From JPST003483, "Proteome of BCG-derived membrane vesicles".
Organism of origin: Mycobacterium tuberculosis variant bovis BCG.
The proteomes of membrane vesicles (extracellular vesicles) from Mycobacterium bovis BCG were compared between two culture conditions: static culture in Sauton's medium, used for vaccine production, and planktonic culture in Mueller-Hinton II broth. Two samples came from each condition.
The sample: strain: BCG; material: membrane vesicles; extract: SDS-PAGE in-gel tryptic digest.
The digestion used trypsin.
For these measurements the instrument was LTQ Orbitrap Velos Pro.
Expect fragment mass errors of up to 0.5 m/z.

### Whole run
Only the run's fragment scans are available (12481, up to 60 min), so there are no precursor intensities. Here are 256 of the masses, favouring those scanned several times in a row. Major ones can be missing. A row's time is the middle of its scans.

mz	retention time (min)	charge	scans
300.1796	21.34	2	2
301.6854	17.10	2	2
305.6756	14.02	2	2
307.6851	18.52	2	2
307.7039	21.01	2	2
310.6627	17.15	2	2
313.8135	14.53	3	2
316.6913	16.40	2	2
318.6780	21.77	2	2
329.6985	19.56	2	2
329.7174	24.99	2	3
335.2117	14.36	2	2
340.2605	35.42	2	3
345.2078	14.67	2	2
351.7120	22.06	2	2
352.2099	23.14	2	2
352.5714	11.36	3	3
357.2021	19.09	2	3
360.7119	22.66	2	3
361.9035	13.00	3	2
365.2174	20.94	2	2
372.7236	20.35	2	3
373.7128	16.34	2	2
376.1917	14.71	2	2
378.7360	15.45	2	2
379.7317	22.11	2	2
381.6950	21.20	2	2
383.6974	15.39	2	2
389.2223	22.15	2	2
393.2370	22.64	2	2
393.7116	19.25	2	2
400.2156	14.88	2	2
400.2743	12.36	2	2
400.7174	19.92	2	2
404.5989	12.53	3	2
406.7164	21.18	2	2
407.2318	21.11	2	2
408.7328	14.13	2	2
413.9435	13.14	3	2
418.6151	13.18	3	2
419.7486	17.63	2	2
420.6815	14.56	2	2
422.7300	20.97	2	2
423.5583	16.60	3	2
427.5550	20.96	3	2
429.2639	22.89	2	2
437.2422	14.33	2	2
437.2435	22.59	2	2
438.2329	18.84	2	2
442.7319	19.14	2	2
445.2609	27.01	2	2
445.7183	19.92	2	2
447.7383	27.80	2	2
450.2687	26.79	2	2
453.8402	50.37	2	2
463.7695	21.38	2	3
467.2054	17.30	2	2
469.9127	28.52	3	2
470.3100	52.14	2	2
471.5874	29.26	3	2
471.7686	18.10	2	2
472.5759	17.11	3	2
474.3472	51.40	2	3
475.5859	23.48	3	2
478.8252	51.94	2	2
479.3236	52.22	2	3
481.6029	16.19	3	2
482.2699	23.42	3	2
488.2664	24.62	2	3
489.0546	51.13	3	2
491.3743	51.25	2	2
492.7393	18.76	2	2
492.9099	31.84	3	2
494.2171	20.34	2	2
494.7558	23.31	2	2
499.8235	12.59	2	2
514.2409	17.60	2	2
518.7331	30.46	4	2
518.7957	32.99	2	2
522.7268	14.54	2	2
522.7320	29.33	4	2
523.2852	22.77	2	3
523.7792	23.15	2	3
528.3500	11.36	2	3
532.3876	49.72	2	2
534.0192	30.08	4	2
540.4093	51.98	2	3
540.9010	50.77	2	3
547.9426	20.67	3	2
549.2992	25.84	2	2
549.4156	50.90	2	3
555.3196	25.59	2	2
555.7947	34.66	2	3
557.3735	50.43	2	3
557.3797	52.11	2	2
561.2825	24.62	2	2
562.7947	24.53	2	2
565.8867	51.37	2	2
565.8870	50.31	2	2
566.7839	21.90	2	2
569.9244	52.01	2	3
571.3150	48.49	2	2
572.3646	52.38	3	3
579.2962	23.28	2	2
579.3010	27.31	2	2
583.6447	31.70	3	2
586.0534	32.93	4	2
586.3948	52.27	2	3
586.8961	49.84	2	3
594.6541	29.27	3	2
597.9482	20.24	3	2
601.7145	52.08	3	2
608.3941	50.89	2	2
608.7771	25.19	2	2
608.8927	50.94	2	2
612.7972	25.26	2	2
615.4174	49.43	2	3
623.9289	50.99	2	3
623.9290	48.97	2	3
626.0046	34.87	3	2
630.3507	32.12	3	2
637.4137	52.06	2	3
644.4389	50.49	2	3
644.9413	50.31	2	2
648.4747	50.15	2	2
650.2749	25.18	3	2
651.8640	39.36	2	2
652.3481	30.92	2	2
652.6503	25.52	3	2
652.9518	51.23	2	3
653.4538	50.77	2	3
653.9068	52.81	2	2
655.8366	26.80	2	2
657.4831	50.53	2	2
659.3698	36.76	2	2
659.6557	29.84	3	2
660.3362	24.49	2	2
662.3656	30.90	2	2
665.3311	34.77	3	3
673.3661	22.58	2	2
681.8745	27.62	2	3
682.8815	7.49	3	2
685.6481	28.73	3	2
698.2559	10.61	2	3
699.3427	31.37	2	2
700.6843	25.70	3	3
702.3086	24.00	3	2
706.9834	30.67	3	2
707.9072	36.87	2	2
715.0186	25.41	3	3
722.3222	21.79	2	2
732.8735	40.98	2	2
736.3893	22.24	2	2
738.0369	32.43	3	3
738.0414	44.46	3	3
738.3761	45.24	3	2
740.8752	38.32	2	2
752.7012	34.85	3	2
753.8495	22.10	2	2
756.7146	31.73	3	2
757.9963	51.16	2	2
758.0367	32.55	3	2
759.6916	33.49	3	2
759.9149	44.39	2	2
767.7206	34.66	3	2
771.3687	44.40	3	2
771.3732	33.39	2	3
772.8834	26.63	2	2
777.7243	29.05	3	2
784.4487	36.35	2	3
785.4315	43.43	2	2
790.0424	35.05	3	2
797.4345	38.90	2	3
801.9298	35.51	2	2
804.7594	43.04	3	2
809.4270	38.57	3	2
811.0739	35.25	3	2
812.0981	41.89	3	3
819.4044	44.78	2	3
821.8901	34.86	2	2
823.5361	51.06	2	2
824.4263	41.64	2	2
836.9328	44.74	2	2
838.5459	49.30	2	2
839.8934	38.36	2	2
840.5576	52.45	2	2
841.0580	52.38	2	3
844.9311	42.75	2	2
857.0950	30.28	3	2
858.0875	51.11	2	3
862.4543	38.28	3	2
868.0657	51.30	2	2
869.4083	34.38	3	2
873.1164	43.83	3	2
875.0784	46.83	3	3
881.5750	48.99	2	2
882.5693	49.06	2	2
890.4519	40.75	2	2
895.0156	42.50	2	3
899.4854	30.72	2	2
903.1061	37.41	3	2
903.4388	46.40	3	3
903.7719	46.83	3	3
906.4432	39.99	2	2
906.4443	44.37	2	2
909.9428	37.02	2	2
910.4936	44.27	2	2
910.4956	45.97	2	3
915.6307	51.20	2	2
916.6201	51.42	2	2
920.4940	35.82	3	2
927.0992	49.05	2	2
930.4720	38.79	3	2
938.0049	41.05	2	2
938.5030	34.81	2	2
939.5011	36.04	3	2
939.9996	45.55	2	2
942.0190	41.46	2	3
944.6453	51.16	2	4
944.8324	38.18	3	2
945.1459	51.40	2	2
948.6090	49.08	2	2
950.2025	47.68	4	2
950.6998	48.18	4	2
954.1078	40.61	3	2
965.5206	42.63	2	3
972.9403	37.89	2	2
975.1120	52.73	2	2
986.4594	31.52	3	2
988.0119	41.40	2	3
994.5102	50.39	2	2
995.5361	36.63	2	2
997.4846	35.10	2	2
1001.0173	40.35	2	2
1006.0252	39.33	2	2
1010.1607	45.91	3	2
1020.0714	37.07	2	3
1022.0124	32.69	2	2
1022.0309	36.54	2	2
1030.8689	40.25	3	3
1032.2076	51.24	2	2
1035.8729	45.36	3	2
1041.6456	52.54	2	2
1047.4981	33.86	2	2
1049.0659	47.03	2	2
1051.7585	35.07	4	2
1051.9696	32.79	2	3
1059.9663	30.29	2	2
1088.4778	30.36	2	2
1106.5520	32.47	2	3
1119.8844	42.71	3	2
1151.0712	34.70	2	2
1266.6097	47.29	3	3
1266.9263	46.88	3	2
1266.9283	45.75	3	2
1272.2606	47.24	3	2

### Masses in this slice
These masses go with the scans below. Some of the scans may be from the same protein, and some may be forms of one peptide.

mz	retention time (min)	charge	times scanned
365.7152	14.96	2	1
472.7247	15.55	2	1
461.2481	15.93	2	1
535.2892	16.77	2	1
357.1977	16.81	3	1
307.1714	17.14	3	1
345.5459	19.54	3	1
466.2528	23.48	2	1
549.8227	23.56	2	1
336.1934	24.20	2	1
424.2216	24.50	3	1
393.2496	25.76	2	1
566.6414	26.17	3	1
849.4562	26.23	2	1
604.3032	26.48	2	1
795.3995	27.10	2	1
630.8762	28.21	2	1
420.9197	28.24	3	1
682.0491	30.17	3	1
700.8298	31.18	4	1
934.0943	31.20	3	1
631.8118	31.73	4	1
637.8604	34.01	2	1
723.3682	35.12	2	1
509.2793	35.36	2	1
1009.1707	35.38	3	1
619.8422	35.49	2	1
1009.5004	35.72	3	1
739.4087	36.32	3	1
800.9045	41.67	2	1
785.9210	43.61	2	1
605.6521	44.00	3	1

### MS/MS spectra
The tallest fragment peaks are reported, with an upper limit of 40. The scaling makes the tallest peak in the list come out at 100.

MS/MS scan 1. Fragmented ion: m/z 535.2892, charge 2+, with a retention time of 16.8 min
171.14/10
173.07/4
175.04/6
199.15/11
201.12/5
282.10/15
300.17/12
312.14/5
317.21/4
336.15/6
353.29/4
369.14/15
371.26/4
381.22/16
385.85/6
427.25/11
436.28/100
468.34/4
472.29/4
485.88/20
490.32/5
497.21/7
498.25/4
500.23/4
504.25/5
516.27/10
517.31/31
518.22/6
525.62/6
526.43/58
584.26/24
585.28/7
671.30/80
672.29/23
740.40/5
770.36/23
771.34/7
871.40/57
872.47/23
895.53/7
Match: VVTVSSQGHR
Chance of being right: 0.99
Interpreted peaks: y1 +R (175.04); y2 +H (312.14); y3 +G (369.14); y4 +Q (497.21); y5 +S (584.26); y6 +S (671.30); y6++ (336.15); y7 +V (770.36); y7++ (385.85); y8 +T (871.40); y8++ (436.28); y9++ +V (485.88); b2 +VV (199.15); b3 +T (300.17); b9 (895.53); y8-H2O++ (427.25); b3-H2O (282.10); b4-H2O (381.22); b5-H2O (468.34); b8-H2O (740.40); a2 (171.14); a4 (371.26); parent-H2O++ (526.43); y5 M+1 (585.28); y6 M+1 (672.29); y7 M+1 (771.34); y8 M+1 (872.47)

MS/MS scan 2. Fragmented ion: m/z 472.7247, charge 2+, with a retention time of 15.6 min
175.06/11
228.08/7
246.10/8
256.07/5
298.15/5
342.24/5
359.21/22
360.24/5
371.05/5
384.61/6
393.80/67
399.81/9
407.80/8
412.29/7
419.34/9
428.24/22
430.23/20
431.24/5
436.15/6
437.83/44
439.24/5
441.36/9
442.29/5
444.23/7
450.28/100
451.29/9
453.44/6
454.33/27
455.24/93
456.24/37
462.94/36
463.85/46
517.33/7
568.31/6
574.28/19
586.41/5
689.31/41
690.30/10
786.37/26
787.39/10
Match: [Carbamidomethyl]-TPDGSAPSR
Chance of being right: 0.85
Interpreted peaks: y1 +R (175.06); y3 +PS (359.21); y4 +A (430.23); y5 +S (517.33); y6 +G (574.28); y7 +D (689.31); y8 +P (786.37); y8++ (393.80); b2 +[Carbamidomethyl]-TP (256.07); b3 +D (371.05); b4 +G (428.24); y3-NH3 (342.24); y4-H2O (412.29); b6-H2O (568.31); a2 (228.08); parent-H2O++ (463.85); y3 M+1 (360.24); y4 M+1 (431.24); y7 M+1 (690.30); y8 M+1 (787.39)

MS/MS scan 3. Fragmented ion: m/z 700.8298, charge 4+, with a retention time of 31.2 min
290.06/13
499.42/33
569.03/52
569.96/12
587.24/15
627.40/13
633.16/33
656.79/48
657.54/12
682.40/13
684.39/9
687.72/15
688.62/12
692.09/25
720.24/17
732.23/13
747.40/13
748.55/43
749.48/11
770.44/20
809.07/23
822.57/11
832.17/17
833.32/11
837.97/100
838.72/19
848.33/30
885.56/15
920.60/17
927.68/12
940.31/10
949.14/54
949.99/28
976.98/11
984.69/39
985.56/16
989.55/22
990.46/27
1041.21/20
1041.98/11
Match: C[Carbamidomethyl]ESDDILAGNDDPKLPLVTC[Carbamidomethyl]STDHK
Chance of being right: 0.99
Interpreted peaks: y5 (587.24); y6 +C[Carbamidomethyl] (747.40); y7 +T (848.33); y13++ (748.55); y13+++ (499.42); y16++ +NDD (920.60); y17++ +G (949.14); y17+++ (633.16); y18++ +A (984.69); y18+++ (656.79); y19++ +L (1041.21); y20+++ +I (732.23); y22+++ +DD (809.07); y23+++ +S (837.97); b2 +C[Carbamidomethyl]E (290.06); b6 (720.24); b15++ (822.57); b17++ +PL (927.68); b18++ +V (976.98); b24+++ (885.56)

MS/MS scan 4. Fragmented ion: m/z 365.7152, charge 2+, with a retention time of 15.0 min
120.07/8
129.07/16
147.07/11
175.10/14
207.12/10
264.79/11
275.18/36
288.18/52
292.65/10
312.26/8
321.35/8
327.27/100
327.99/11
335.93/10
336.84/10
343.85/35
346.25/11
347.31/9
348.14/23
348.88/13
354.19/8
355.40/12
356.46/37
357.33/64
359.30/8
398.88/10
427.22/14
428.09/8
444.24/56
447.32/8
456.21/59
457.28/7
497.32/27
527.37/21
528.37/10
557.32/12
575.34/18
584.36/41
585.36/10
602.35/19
Match: RLGEAGK
Chance of being right: 0.55
Interpreted peaks: y1 +K (147.07); y3 +AG (275.18); b3 +RLG (327.27); b4 +E (456.21); b5 +A (527.37); b6 +G (584.36); y6-NH3 (557.32); a1 or y1-H2O (129.07); parent-H2O++ (356.46); b4 M+1 (457.28); b5 M+1 (528.37); b6 M+1 (585.36)

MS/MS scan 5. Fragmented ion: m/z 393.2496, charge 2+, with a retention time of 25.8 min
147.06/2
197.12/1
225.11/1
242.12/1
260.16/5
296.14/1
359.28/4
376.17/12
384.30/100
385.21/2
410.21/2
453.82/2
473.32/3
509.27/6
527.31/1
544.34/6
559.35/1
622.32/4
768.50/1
Match: QLANVLK
Chance of being right: 0.99
Interpreted peaks: y1 +K (147.06); y2 +L (260.16); y3 +V (359.28); y4 +N (473.32); y5 +A (544.34); b2-NH3 (225.11); b3-NH3 (296.14); b4-NH3 (410.21); b5-NH3 (509.27); b6-NH3 (622.32); parent-H2O++ (384.30)

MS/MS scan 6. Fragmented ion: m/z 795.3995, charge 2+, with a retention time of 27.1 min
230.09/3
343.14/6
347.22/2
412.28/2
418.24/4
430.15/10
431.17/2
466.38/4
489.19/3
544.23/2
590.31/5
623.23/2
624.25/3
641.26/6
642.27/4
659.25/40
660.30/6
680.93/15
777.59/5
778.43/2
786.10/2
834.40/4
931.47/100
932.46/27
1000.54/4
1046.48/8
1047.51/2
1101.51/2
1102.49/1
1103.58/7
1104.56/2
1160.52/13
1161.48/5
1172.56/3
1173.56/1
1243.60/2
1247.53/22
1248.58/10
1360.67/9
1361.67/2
Match: TQISGGDPPFTAATAR
Chance of being right: 0.99
Interpreted peaks: y3 +TAR (347.22); y4 +A (418.24); y5 +A (489.19); y6 +T (590.31); y8 +PF (834.40); y9 +P (931.47); y9++ (466.38); y10 +D (1046.48); y11 +G (1103.58); y12 +G (1160.52); y13 +S (1247.53); y13++ (624.25); y14 +I (1360.67); y14++ (680.93); b2 +TQ (230.09); b3 +I (343.14); b4 +S (430.15); b6 +GG (544.23); b7 +D (659.25); b10 +PPF (1000.54); b11 +T (1101.51); b12 +A (1172.56); b13 +A (1243.60); b4-H2O (412.28); b7-H2O (641.26); b4 M+1 (431.17); b7 M+1 (660.30); y9 M+1 (932.46); y10 M+1 (1047.51); b11 M+1 (1102.49); y11 M+1 (1104.56); y12 M+1 (1161.48); b12 M+1 (1173.56); y13 M+1 (1248.58); y14 M+1 (1361.67)

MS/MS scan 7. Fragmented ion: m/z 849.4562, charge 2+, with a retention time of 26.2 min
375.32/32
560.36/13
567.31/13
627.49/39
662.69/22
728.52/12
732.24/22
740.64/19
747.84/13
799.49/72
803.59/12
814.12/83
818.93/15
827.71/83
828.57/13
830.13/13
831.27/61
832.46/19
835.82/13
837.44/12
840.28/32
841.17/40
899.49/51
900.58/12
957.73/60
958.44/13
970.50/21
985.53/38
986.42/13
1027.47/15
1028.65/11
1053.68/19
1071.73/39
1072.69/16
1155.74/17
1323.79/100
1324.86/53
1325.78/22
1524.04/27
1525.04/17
Match: AFRPAGLGEATPGVQAR
Chance of being right: 0.99
Interpreted peaks: y6 (627.49); y7 +T (728.52); y8 +A (799.49); y10 +GE (985.53); y12 +GL (1155.74); y14 +PA (1323.79); y14++ (662.69); y15++ +R (740.64); y16++ +F (814.12); b3 +AFR (375.32); b9 (899.49); b10 +A (970.50); b11 +T (1071.73); b16 (1524.04); b11-H2O (1053.68); parent-H2O++ (840.28); b9 M+1 (900.58); y10 M+1 (986.42); b11 M+1 (1072.69); b16 M+1 (1525.04)

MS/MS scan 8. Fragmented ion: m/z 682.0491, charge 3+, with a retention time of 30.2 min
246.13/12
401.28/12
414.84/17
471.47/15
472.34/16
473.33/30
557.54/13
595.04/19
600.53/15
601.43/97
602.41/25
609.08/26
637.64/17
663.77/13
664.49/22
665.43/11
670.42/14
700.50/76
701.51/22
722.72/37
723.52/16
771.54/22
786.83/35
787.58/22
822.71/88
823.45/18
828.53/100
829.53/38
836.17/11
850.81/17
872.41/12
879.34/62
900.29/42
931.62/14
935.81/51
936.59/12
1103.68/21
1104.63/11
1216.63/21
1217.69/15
Match: SSLLAKPAYN[Deamidated]GLGAVQQVAR
Chance of being right: 0.95
Interpreted peaks: y2 +AR (246.13); y4 +QV (473.33); y5 +Q (601.43); y6 +V (700.50); y7 +A (771.54); y8 +G (828.53); y8++ (414.84); y9++ +L (471.47); y11++ +N[Deamidated]G (557.54); y16++ (822.71); y17++ +L (879.34); b4 (401.28); b5 +A (472.34); b9 (931.62); b11 +N[Deamidated]G (1103.68); b12 +L (1216.63); b12++ (609.08); b13++ +G (637.64); b17++ (850.81); b18++ +V (900.29); b15++ or y14++ (722.72); b16++ or y15++ (786.83); y18++ or b19++ (935.81); y5 M+1 (602.41); y6 M+1 (701.51); y8 M+1 (829.53); b11 M+1 (1104.63); b12 M+1 (1217.69)

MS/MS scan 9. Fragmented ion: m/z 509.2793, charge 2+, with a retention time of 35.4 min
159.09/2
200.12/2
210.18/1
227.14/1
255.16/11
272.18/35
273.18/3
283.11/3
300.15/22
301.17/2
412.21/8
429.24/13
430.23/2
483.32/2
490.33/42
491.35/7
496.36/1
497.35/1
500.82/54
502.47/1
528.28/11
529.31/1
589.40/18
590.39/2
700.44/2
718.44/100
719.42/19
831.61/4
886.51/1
Match: WIEVPFAR
Chance of being right: 0.99
Interpreted peaks: y4 (490.33); y5 +V (589.40); y6 +E (718.44); y7 +I (831.61); b2 +WI (300.15); b3 +E (429.24); b4 +V (528.28); y6-H2O (700.44); b2-NH3 (283.11); b3-NH3 (412.21); a2 (272.18); b3 M+1 (430.23); y4 M+1 (491.35); b4 M+1 (529.31); y5 M+1 (590.39); y6 M+1 (719.42)

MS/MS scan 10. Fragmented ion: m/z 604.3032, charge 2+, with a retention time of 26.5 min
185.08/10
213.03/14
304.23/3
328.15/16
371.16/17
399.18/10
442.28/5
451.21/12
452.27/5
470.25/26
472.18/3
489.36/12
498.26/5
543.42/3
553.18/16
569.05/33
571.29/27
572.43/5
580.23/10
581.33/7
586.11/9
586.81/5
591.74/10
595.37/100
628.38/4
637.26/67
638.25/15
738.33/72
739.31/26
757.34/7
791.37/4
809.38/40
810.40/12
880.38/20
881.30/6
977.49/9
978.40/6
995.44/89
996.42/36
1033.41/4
Match: LVDAATGEFER
Chance of being right: 0.99
Interpreted peaks: y2 +ER (304.23); y3 +F (451.21); y4 +E (580.23); y5 +G (637.26); y6 +T (738.33); y7 +A (809.38); y8 +A (880.38); y9 +D (995.44); y9++ (498.26); b2 +LV (213.03); b3 +D (328.15); b4 +A (399.18); b5 +A (470.25); b6 +T (571.29); b7 +G (628.38); b8 +E (757.34); b10 +FE (1033.41); y7-H2O (791.37); y9-H2O (977.49); y9-H2O++ (489.36); b6-H2O (553.18); a2 (185.08); a4 (371.16); a5 (442.28); parent-H2O++ (595.37); b6 M+1 (572.43); y5 M+1 (638.25); y7 M+1 (810.40); y8 M+1 (881.30); y9 M+1 (996.42)

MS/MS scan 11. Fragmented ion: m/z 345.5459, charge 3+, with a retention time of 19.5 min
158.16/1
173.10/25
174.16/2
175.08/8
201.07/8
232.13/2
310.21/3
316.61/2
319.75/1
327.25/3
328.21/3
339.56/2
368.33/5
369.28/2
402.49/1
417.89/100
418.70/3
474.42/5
Match: SLVRPLHGR
Chance of being right: 0.99
Interpreted peaks: y1 +R (175.08); y6++ (368.33); y7++ +V (417.89); y8++ +L (474.42); y8+++ (316.61); b2 +SL (201.07); a2 (173.10)

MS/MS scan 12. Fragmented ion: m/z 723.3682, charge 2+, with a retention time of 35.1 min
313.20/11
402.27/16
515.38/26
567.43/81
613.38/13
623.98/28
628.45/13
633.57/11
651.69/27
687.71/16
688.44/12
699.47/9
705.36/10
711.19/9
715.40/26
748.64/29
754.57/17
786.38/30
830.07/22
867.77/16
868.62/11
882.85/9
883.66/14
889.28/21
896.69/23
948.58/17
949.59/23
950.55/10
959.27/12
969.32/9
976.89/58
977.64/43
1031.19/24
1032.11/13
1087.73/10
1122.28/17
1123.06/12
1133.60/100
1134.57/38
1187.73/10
Match: AQIPM[Oxidation]YLGYAFR
Chance of being right: 0.65
Interpreted peaks: y5 (613.38); y7 +YL (889.28); y9 +PM[Oxidation] (1133.60); y9++ (567.43); y10++ +I (623.98); b3 +AQI (313.20); y9 M+1 (1134.57)

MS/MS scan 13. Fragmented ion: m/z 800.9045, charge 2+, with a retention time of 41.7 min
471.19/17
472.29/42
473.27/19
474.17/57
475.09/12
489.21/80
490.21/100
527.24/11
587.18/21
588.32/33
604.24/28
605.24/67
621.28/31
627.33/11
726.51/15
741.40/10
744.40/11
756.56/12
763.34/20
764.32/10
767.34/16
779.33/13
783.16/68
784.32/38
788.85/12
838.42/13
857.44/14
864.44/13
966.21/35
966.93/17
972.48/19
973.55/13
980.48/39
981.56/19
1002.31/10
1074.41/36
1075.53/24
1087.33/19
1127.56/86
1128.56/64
Match: VLGAWPITAAFPGGDE
Chance of being right: 0.90
Interpreted peaks: y5 (474.17); y6 +F (621.28); y8 +AA (763.34); y9 +T (864.44); y11 +PI (1074.41); b5 (527.24); b8 +PIT (838.42); b10 +AA (980.48); b11 +F (1127.56); y6-NH3 (604.24); y5 M+1 (475.09); y8 M+1 (764.32); b10 M+1 (981.56); y11 M+1 (1075.53); b11 M+1 (1128.56)

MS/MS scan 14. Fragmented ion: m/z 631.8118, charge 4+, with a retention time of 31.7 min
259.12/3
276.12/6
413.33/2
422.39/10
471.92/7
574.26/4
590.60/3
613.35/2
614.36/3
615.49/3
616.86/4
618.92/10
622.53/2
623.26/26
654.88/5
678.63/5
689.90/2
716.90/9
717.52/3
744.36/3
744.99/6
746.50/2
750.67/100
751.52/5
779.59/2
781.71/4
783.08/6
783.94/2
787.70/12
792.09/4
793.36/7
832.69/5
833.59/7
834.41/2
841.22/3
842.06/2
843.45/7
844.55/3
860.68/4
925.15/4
Match: FQTDALEYLDRDDVPDEVKQK
Chance of being right: 0.99
Interpreted peaks: y7 (843.45); y7++ (422.39); y8++ +V (471.92); y14++ (860.68); y15++ +E (925.15); y18+++ +DAL (716.90); b2 +FQ (276.12); b13++ (792.09); y5-NH3 (614.36); b2-NH3 (259.12); y19+++ or b19+++ (750.67); y7 M+1 (844.55)

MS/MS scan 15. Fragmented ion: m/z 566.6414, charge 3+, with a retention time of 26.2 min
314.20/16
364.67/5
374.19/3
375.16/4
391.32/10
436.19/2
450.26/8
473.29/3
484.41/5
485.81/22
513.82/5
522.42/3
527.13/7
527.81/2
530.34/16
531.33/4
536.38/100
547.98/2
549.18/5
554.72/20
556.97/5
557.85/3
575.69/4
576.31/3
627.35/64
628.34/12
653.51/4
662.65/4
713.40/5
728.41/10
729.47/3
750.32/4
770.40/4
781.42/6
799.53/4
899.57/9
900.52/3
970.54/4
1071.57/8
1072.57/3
Same neutral mass as scan 7, at another charge and at about the same time. Recurring here: scan 7's b3, b9, b10, b11, y6, y7 and y8.
Match: AFRPAGLGEATPGVQAR
Chance of being right: 0.99
Interpreted peaks: y3 +QAR (374.19); y4 +V (473.29); y5 +G (530.34); y6 +P (627.35); y6++ (314.20); y7 +T (728.41); y7++ (364.67); y8 +A (799.53); b3 +AFR (375.16); b7 (713.40); b8 +G (770.40); b9 +E (899.57); b9++ (450.26); b10 +A (970.54); b10++ (485.81); b11 +T (1071.57); b11++ (536.38); y8-H2O (781.42); y8-H2O++ (391.32); y5 M+1 (531.33); y6 M+1 (628.34); y7 M+1 (729.47); b9 M+1 (900.52); b11 M+1 (1072.57)

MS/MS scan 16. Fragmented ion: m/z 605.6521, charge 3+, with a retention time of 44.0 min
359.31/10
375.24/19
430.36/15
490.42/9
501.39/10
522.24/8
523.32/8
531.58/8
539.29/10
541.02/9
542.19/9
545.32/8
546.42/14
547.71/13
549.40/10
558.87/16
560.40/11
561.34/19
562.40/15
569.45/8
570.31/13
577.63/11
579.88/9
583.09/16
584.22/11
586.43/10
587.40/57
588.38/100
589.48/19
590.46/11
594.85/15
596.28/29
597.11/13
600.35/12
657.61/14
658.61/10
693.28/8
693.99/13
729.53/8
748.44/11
Match: SAGELDAMAAAGAVVAAALR
Chance of being right: 0.90
Interpreted peaks: y3 +ALR (359.31); y4 +A (430.36); y5 +A (501.39); y6 +V (600.35); y13++ (586.43); b13++ (558.87); b16++ +VVA (693.28)

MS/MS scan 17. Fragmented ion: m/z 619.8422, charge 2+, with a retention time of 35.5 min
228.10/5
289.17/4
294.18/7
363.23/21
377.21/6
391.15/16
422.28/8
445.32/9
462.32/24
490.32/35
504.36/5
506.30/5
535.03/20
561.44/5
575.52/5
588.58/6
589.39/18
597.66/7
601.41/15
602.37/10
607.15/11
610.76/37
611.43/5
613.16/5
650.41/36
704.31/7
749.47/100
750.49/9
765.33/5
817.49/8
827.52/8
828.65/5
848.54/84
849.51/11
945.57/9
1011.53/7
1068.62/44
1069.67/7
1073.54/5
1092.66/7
Match: GIGYVVDLQFK
Chance of being right: 0.99
Interpreted peaks: y2 +FK (294.18); y3 +Q (422.28); y5 +DL (650.41); y6 +V (749.47); y7 +V (848.54); y8 +Y (1011.53); y8++ (506.30); y9 +G (1068.62); y9++ (535.03); b3 +GIG (228.10); b4 +Y (391.15); b5 +V (490.32); b6 +V (589.39); b7 +D (704.31); b8 +L (817.49); b9 +Q (945.57); b10 +F (1092.66); a4 (363.23); a5 (462.32); a6 (561.44); parent-H2O++ (610.76); y6 M+1 (750.49); y7 M+1 (849.51); y9 M+1 (1069.67)

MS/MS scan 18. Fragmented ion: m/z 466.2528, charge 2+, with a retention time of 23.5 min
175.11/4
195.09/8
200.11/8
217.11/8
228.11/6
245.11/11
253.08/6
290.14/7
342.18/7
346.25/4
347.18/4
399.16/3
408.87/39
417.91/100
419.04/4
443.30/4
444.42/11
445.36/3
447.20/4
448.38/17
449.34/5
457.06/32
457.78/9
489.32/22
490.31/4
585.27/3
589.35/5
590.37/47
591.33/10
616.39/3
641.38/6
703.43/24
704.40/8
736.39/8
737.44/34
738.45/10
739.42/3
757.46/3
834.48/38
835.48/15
Relative to scan 6, this peptide measures about 658.29 Da lighter. Recurring here: scan 6's y3, y5, y6 and y8. Shifted by that mass: scan 6's b10 to 342.18 (b3 here), b11 to 443.30 (b4 here), b13 to 585.27 (b6 here).
Match: PPFTAATAR
Chance of being right: 0.99
Interpreted peaks: y1 +R (175.11); y3 +TA (347.18); y5 +AA (489.32); y5++ (245.11); y6 +T (590.37); y7 +F (737.44); y8 +P (834.48); y8++ (417.91); b2 +PP (195.09); b3 +F (342.18); b4 +T (443.30); b6 +AA (585.27); b8 +TA (757.46); y2-H2O (228.11); y8-H2O++ (408.87); parent-H2O++ (457.06); y5 M+1 (490.31); y6 M+1 (591.33); y7 M+1 (738.45); y8 M+1 (835.48)

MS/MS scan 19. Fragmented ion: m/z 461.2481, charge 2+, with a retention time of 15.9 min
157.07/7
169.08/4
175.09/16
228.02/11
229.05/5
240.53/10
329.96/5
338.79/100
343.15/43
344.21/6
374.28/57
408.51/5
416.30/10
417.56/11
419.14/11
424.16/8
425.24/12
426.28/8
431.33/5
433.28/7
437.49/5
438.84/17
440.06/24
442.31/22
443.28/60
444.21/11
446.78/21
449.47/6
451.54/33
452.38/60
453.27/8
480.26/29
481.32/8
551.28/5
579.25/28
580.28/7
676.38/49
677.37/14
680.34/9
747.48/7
Match: SSAPVHPAR
Chance of being right: 0.99
Interpreted peaks: y4 (480.26); y4++ (240.53); y6 +PV (676.38); b5 (442.31); b3-H2O (228.02); b5-H2O (424.16); a6 (551.28); b2 or y1 (175.09); y6++ or b7++ (338.79); b4 or y3 (343.15); y7++ or b8++ (374.28); b6 or y5 (579.25); parent-H2O++ (452.38); y4 M+1 (481.32); y6 M+1 (677.37)

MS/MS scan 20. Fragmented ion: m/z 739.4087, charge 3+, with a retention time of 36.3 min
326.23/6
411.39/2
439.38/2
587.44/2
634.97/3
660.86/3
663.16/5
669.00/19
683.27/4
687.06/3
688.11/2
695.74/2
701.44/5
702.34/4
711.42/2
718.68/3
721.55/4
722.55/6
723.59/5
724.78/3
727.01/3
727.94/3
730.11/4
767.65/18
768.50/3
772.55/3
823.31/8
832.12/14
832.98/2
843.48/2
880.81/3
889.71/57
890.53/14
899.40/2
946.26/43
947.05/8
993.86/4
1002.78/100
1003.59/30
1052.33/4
Match: IVLLDEPVEHLDAANADLLR
Chance of being right: 0.90
Interpreted peaks: y5 (587.44); y6 +N (701.44); y7 +A (772.55); y8 +A (843.48); y14++ (767.65); y15++ +E (832.12); y16++ +D (889.71); y17++ +L (946.26); y18++ +L (1002.78); y18+++ (669.00); y19++ +V (1052.33); b3 +IVL (326.23); b4 +L (439.38)

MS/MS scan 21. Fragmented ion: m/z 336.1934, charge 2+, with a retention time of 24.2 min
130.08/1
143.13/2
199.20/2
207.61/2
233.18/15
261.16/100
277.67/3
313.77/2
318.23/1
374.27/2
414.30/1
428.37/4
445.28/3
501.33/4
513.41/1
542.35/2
Match: no reliable match

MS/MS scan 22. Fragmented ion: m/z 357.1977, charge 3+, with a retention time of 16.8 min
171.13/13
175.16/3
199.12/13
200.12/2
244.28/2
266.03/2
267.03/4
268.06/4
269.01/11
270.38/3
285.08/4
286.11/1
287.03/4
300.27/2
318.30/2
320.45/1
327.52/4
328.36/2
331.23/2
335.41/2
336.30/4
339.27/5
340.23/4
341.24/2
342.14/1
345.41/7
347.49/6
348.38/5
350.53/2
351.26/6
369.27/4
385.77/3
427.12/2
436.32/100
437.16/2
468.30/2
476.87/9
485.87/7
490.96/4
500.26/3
The same neutral mass as scan 1, at another charge and at about the same time. Recurring here: scan 1's b2, y1, y3 and y8++.
Match: VVTVSSQGHR
Chance of being right: 0.99
Interpreted peaks: y1 +R (175.16); y3 +GH (369.27); y8++ (436.32); b2 +VV (199.12); y9-H2O++ (476.87); a2 (171.13)

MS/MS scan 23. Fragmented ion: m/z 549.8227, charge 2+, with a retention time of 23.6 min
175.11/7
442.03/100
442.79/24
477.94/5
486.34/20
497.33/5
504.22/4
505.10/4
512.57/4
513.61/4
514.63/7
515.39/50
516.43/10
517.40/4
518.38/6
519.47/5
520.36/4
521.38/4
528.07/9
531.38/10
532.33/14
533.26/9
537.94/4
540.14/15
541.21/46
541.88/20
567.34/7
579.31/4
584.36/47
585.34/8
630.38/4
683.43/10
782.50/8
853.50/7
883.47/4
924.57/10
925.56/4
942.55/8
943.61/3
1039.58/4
Match: RGAAIDVVAAR
Chance of being right: 0.99
Interpreted peaks: y1 +R (175.11); y5 (515.39); y6 +D (630.38); y10 (942.55); b6 (584.36); b7 +V (683.43); b8 +V (782.50); b9 +A (853.50); b10 +A (924.57); y5-H2O (497.33); b6-NH3 (567.34); parent-H2O++ (541.21); y5 M+1 (516.43); b6 M+1 (585.34); y10 M+1 (943.61)

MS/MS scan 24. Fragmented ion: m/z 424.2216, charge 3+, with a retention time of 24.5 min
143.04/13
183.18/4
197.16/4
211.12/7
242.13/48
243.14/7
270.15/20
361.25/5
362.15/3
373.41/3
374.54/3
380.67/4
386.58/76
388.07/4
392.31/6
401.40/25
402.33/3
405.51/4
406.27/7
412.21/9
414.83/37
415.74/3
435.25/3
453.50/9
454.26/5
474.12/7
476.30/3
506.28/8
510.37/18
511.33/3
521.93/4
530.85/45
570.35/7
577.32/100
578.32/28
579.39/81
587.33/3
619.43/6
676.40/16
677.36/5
Match: LPLVTC[Carbamidomethyl]STDHK
Chance of being right: 0.99
Interpreted peaks: y2++ +HK (143.04); y5 +STD (587.33); y9++ (530.85); y10++ +P (579.39); b2 +LP (211.12); a2 (183.18); b7++ or y10+++ (386.58)

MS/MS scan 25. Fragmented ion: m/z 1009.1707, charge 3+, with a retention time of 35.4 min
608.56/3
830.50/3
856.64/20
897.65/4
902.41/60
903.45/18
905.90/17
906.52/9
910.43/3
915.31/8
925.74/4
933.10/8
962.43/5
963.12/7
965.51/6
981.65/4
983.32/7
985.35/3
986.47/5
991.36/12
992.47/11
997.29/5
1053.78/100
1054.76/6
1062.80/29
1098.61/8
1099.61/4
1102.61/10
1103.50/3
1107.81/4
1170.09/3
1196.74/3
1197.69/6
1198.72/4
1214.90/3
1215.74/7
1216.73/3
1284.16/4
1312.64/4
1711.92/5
Match: VNGLGVSGSEVVVDGDNLVITVPGNDGSEAR
Chance of being right: 0.60
Interpreted peaks: y9 (902.41); y11 +TV (1102.61); y12 +I (1215.74); y12++ (608.56); y18++ (915.31); b12 (1098.61); b13 +V (1197.69); b18 (1711.92); b18++ (856.64); b22++ (1062.80); b25++ +PGN (1196.74); y26-H2O++ (1284.16); b22-H2O++ (1053.78); b19++ or y18-H2O++ (905.90); y9 M+1 (903.45); b12 M+1 (1099.61); y11 M+1 (1103.50); b13 M+1 (1198.72); y12 M+1 (1216.73)

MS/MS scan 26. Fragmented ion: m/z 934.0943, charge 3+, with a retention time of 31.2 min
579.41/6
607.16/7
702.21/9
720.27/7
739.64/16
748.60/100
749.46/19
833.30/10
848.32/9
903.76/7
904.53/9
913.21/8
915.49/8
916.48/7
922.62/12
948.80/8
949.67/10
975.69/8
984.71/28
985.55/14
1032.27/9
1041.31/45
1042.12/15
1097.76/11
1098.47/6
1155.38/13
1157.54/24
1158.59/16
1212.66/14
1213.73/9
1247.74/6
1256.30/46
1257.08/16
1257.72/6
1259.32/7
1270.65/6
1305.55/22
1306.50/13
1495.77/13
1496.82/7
The same neutral mass as scan 3, at another charge and at about the same time. Shared peaks include that scan's b6, y7, y13++, y17++, y18++ and y19++.
Match: C[Carbamidomethyl]ESDDILAGNDDPKLPLVTC[Carbamidomethyl]STDHK
Chance of being right: 0.99
Interpreted peaks: y7 (848.32); y10 +PLV (1157.54); y10++ (579.41); y11 +L (1270.65); y13 +PK (1495.77); y13++ (748.60); y17++ (948.80); y18++ +A (984.71); y19++ +L (1041.31); y20++ +I (1097.76); y21++ +D (1155.38); y22++ +D (1212.66); y23++ +S (1256.30); b5 (607.16); b6 +I (720.27); b7 +L (833.30); b12 (1305.55); b23++ (1259.32); y18-H2O++ (975.69); b20-H2O++ (1098.47); b6-H2O or b13++ (702.21); y10 M+1 (1158.59); b12 M+1 (1306.50); y13 M+1 (1496.82)

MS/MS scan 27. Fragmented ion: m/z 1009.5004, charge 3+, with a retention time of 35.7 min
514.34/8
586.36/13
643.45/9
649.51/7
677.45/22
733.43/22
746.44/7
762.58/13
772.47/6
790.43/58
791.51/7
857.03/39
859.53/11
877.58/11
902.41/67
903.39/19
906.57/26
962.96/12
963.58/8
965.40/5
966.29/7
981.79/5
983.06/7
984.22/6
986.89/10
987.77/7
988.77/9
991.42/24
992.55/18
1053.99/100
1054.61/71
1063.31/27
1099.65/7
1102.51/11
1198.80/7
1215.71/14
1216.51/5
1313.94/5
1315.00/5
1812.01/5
Match: VN[Deamidated]GLGVSGSEVVVDGDNLVITVPGNDGSEAR
Chance of being right: 0.70
Interpreted peaks: y9 (902.41); y11 +TV (1102.51); y12 +I (1215.71); b9 (772.47); b12 +EVV (1099.65); b13 +V (1198.80); b14 +D (1313.94); b18++ (857.03); b19 +V (1812.01); b20++ +I (962.96); b22++ +TV (1063.31); y15-H2O++ (762.58); b22-H2O++ (1053.99); y9 M+1 (903.39); y12 M+1 (1216.51)

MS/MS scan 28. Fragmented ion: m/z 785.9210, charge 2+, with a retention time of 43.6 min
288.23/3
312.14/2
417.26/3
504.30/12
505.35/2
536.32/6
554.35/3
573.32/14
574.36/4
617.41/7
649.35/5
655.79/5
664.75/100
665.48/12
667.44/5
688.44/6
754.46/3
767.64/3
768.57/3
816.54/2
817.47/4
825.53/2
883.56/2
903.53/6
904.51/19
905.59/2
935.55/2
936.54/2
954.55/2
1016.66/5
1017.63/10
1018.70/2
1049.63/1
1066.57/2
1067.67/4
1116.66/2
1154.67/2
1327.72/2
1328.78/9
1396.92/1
Match: unknown

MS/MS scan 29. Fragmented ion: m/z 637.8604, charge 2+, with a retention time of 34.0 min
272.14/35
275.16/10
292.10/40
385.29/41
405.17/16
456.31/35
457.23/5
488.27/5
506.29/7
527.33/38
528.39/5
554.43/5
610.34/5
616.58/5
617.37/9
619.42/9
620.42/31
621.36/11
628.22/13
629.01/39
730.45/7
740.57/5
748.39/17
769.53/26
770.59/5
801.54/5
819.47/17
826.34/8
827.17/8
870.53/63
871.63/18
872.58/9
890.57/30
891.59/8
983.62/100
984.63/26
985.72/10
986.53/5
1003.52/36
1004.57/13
Match: YQLTELAALPR
Chance of being right: 0.99
Interpreted peaks: y2 +PR (272.14); y3 +L (385.29); y4 +A (456.31); y5 +A (527.33); y7 +EL (769.53); y8 +T (870.53); y9 +L (983.62); b2 +YQ (292.10); b3 +L (405.17); b4 +T (506.29); b6 +EL (748.39); b7 +A (819.47); b8 +A (890.57); b9 +L (1003.52); b2-NH3 (275.16); b4-H2O (488.27); b5-H2O (617.37); b6-H2O (730.45); b7-H2O (801.54); parent-H2O++ (629.01); y4 M+1 (457.23); y5 M+1 (528.39); y7 M+1 (770.59); y8 M+1 (871.63); b8 M+1 (891.59); y9 M+1 (984.63); b9 M+1 (1004.57)

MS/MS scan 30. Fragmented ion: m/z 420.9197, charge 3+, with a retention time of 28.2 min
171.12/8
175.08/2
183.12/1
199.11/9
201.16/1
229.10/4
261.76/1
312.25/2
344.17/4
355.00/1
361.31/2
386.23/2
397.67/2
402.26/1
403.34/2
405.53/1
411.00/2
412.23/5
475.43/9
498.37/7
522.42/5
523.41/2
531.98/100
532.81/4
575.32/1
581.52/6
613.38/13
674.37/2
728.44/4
Match: VVLLDAQPIHR
Chance of being right: 0.99
Interpreted peaks: y9++ (531.98); y10++ +V (581.52); b2 +VV (199.11); a2 (171.12); y8++ or b9++ (475.43)

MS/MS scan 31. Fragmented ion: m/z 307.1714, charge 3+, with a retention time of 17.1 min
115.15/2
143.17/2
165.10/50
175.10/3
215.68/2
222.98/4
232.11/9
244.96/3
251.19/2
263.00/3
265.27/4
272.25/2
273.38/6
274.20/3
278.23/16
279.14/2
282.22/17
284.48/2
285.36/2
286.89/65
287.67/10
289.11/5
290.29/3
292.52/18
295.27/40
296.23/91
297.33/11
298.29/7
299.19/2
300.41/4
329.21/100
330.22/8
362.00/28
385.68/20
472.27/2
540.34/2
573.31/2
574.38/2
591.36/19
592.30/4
Match: YKPTTPGR
Chance of being right: 0.98
Interpreted peaks: y1 +R (175.10); y2 +G (232.11); y3 +P (329.21); y3++ (165.10); b5 (591.36); b5++ (296.23); b4-H2O (472.27); b5 M+1 (592.30)

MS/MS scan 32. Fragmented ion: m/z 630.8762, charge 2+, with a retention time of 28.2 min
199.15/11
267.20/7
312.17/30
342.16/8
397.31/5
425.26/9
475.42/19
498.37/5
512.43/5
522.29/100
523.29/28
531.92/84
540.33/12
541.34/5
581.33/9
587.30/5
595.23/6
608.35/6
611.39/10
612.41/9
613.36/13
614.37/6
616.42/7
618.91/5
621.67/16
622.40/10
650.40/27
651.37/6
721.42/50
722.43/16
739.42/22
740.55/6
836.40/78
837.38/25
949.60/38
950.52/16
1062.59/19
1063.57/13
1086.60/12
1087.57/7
Same neutral mass as scan 30, in a different charge state and at about the same time. The peaks in common include that scan's b2, y9++ and y10++.
Match: VVLLDAQPIHR
Chance of being right: 0.99
Interpreted peaks: y4 (522.29); y5 +Q (650.40); y6 +A (721.42); y7 +D (836.40); y8++ +L (475.42); y9 +L (1062.59); y9++ (531.92); y10++ +V (581.33); b2 +VV (199.15); b5 +LLD (540.33); b6 +A (611.39); b7 +Q (739.42); b10 +PIH (1086.60); a4 (397.31); a5 (512.43); y2 or b3 (312.17); y3 or b4 (425.26); y8 or b9 (949.60); parent-H2O++ (621.67); y4 M+1 (523.29); b5 M+1 (541.34); y5 M+1 (651.37); b7 M+1 (740.55); y7 M+1 (837.38); y9 M+1 (1063.57); b10 M+1 (1087.57)

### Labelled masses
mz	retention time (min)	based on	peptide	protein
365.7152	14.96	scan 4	RLGEAGK (uncertain)	Bile acid 7-dehydroxylase 2 (A0A045H6E8), if the peptide is right
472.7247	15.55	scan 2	[Carbamidomethyl]-TPDGSAPSR	secD
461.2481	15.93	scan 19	SSAPVHPAR	secD
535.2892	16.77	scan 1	VVTVSSQGHR	Bile acid 7-dehydroxylase 2 (A0A045H6E8)
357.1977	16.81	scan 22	VVTVSSQGHR	Bile acid 7-dehydroxylase 2 (A0A045H6E8)
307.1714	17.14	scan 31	YKPTTPGR	rplB
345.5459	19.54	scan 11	SLVRPLHGR	rplB
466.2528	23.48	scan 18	PPFTAATAR	secD
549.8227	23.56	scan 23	RGAAIDVVAAR	ERCC4 domain-containing protein (A0AB73YB54)
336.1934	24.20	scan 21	not assigned	-
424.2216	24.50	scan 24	LPLVTC[Carbamidomethyl]STDHK	secD
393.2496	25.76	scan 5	QLANVLK	secD
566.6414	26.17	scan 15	AFRPAGLGEATPGVQAR	Putative integral membrane protein (A0A655CBB0)
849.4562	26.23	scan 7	AFRPAGLGEATPGVQAR	Putative integral membrane protein (A0A655CBB0)
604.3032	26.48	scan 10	LVDAATGEFER	Transmembrane protein (A0A2I7W5M1)
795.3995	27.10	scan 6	TQISGGDPPFTAATAR	secD
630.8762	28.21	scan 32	VVLLDAQPIHR	Transmembrane protein (A0A2I7W5M1)
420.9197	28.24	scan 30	VVLLDAQPIHR	Transmembrane protein (A0A2I7W5M1)
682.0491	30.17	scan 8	SSLLAKPAYN[Deamidated]GLGAVQQVAR	secD
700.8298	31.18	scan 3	C[Carbamidomethyl]ESDDILAGNDDPKLPLVTC[Carbamidomethyl]STDHK	secD
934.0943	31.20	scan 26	C[Carbamidomethyl]ESDDILAGNDDPKLPLVTC[Carbamidomethyl]STDHK	secD
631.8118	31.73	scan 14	FQTDALEYLDRDDVPDEVKQK	Class I SAM-dependent methyltransferase (A0A0E8NSJ5)
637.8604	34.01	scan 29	YQLTELAALPR	ERCC4 domain-containing protein (A0AB73YB54)
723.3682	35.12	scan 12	AQIPM[Oxidation]YLGYAFR (uncertain)	Transmembrane protein (A0A2I7W5M1), if the peptide is right
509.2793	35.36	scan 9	WIEVPFAR	Putative integral membrane protein (A0A655CBB0)
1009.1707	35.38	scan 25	VNGLGVSGSEVVVDGDNLVITVPGNDGSEAR (uncertain)	secD, if the peptide is right
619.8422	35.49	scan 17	GIGYVVDLQFK	secD
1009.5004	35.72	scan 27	VN[Deamidated]GLGVSGSEVVVDGDNLVITVPGNDGSEAR (uncertain)	secD, if the peptide is right
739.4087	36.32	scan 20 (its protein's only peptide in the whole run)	IVLLDEPVEHLDAANADLLR	cydC (rests on one peptide)
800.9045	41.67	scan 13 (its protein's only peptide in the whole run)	VLGAWPITAAFPGGDE	Hypothetical alanine rich protein (A0A655AWF0) (rests on one peptide)
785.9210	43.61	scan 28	not assigned	-
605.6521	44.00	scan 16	SAGELDAMAAAGAVVAAALR	map-1

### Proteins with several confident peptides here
- Scans 2, 3, 5, 6, 8, 17, 18, 19, 24 and 26: 9 peptides of Protein translocase subunit SecD (secD, P9WGP1). These scans cover residues 4-12, 56-64, 234-258, 284-294, 336-358 and 543-562 of its 573 residues. Scans 25 and 27 may belong here too.
- Scans 7, 9 and 15: 2 peptides of Putative integral membrane protein (ERS007661_02975, A0A655CBB0). These scans cover residues 158-165 and 218-234 of its 365 residues.
- Scans 10, 30 and 32: 2 peptides of Transmembrane protein (CAB90_01284, A0A2I7W5M1). These scans cover residues 524-534 and 541-551 of its 576 residues. Scan 12 may belong here too.
- Scans 11 and 31: 2 peptides of Large ribosomal subunit protein uL2 (rplB, P9WHA5). These scans cover residues 6-13 and 32-40 of its 280 residues.
- Scans 23 and 29: 2 peptides of ERCC4 domain-containing protein (DSJ38_17085, A0AB73YB54). These scans cover residues 216-226 and 335-345 of its 463 residues.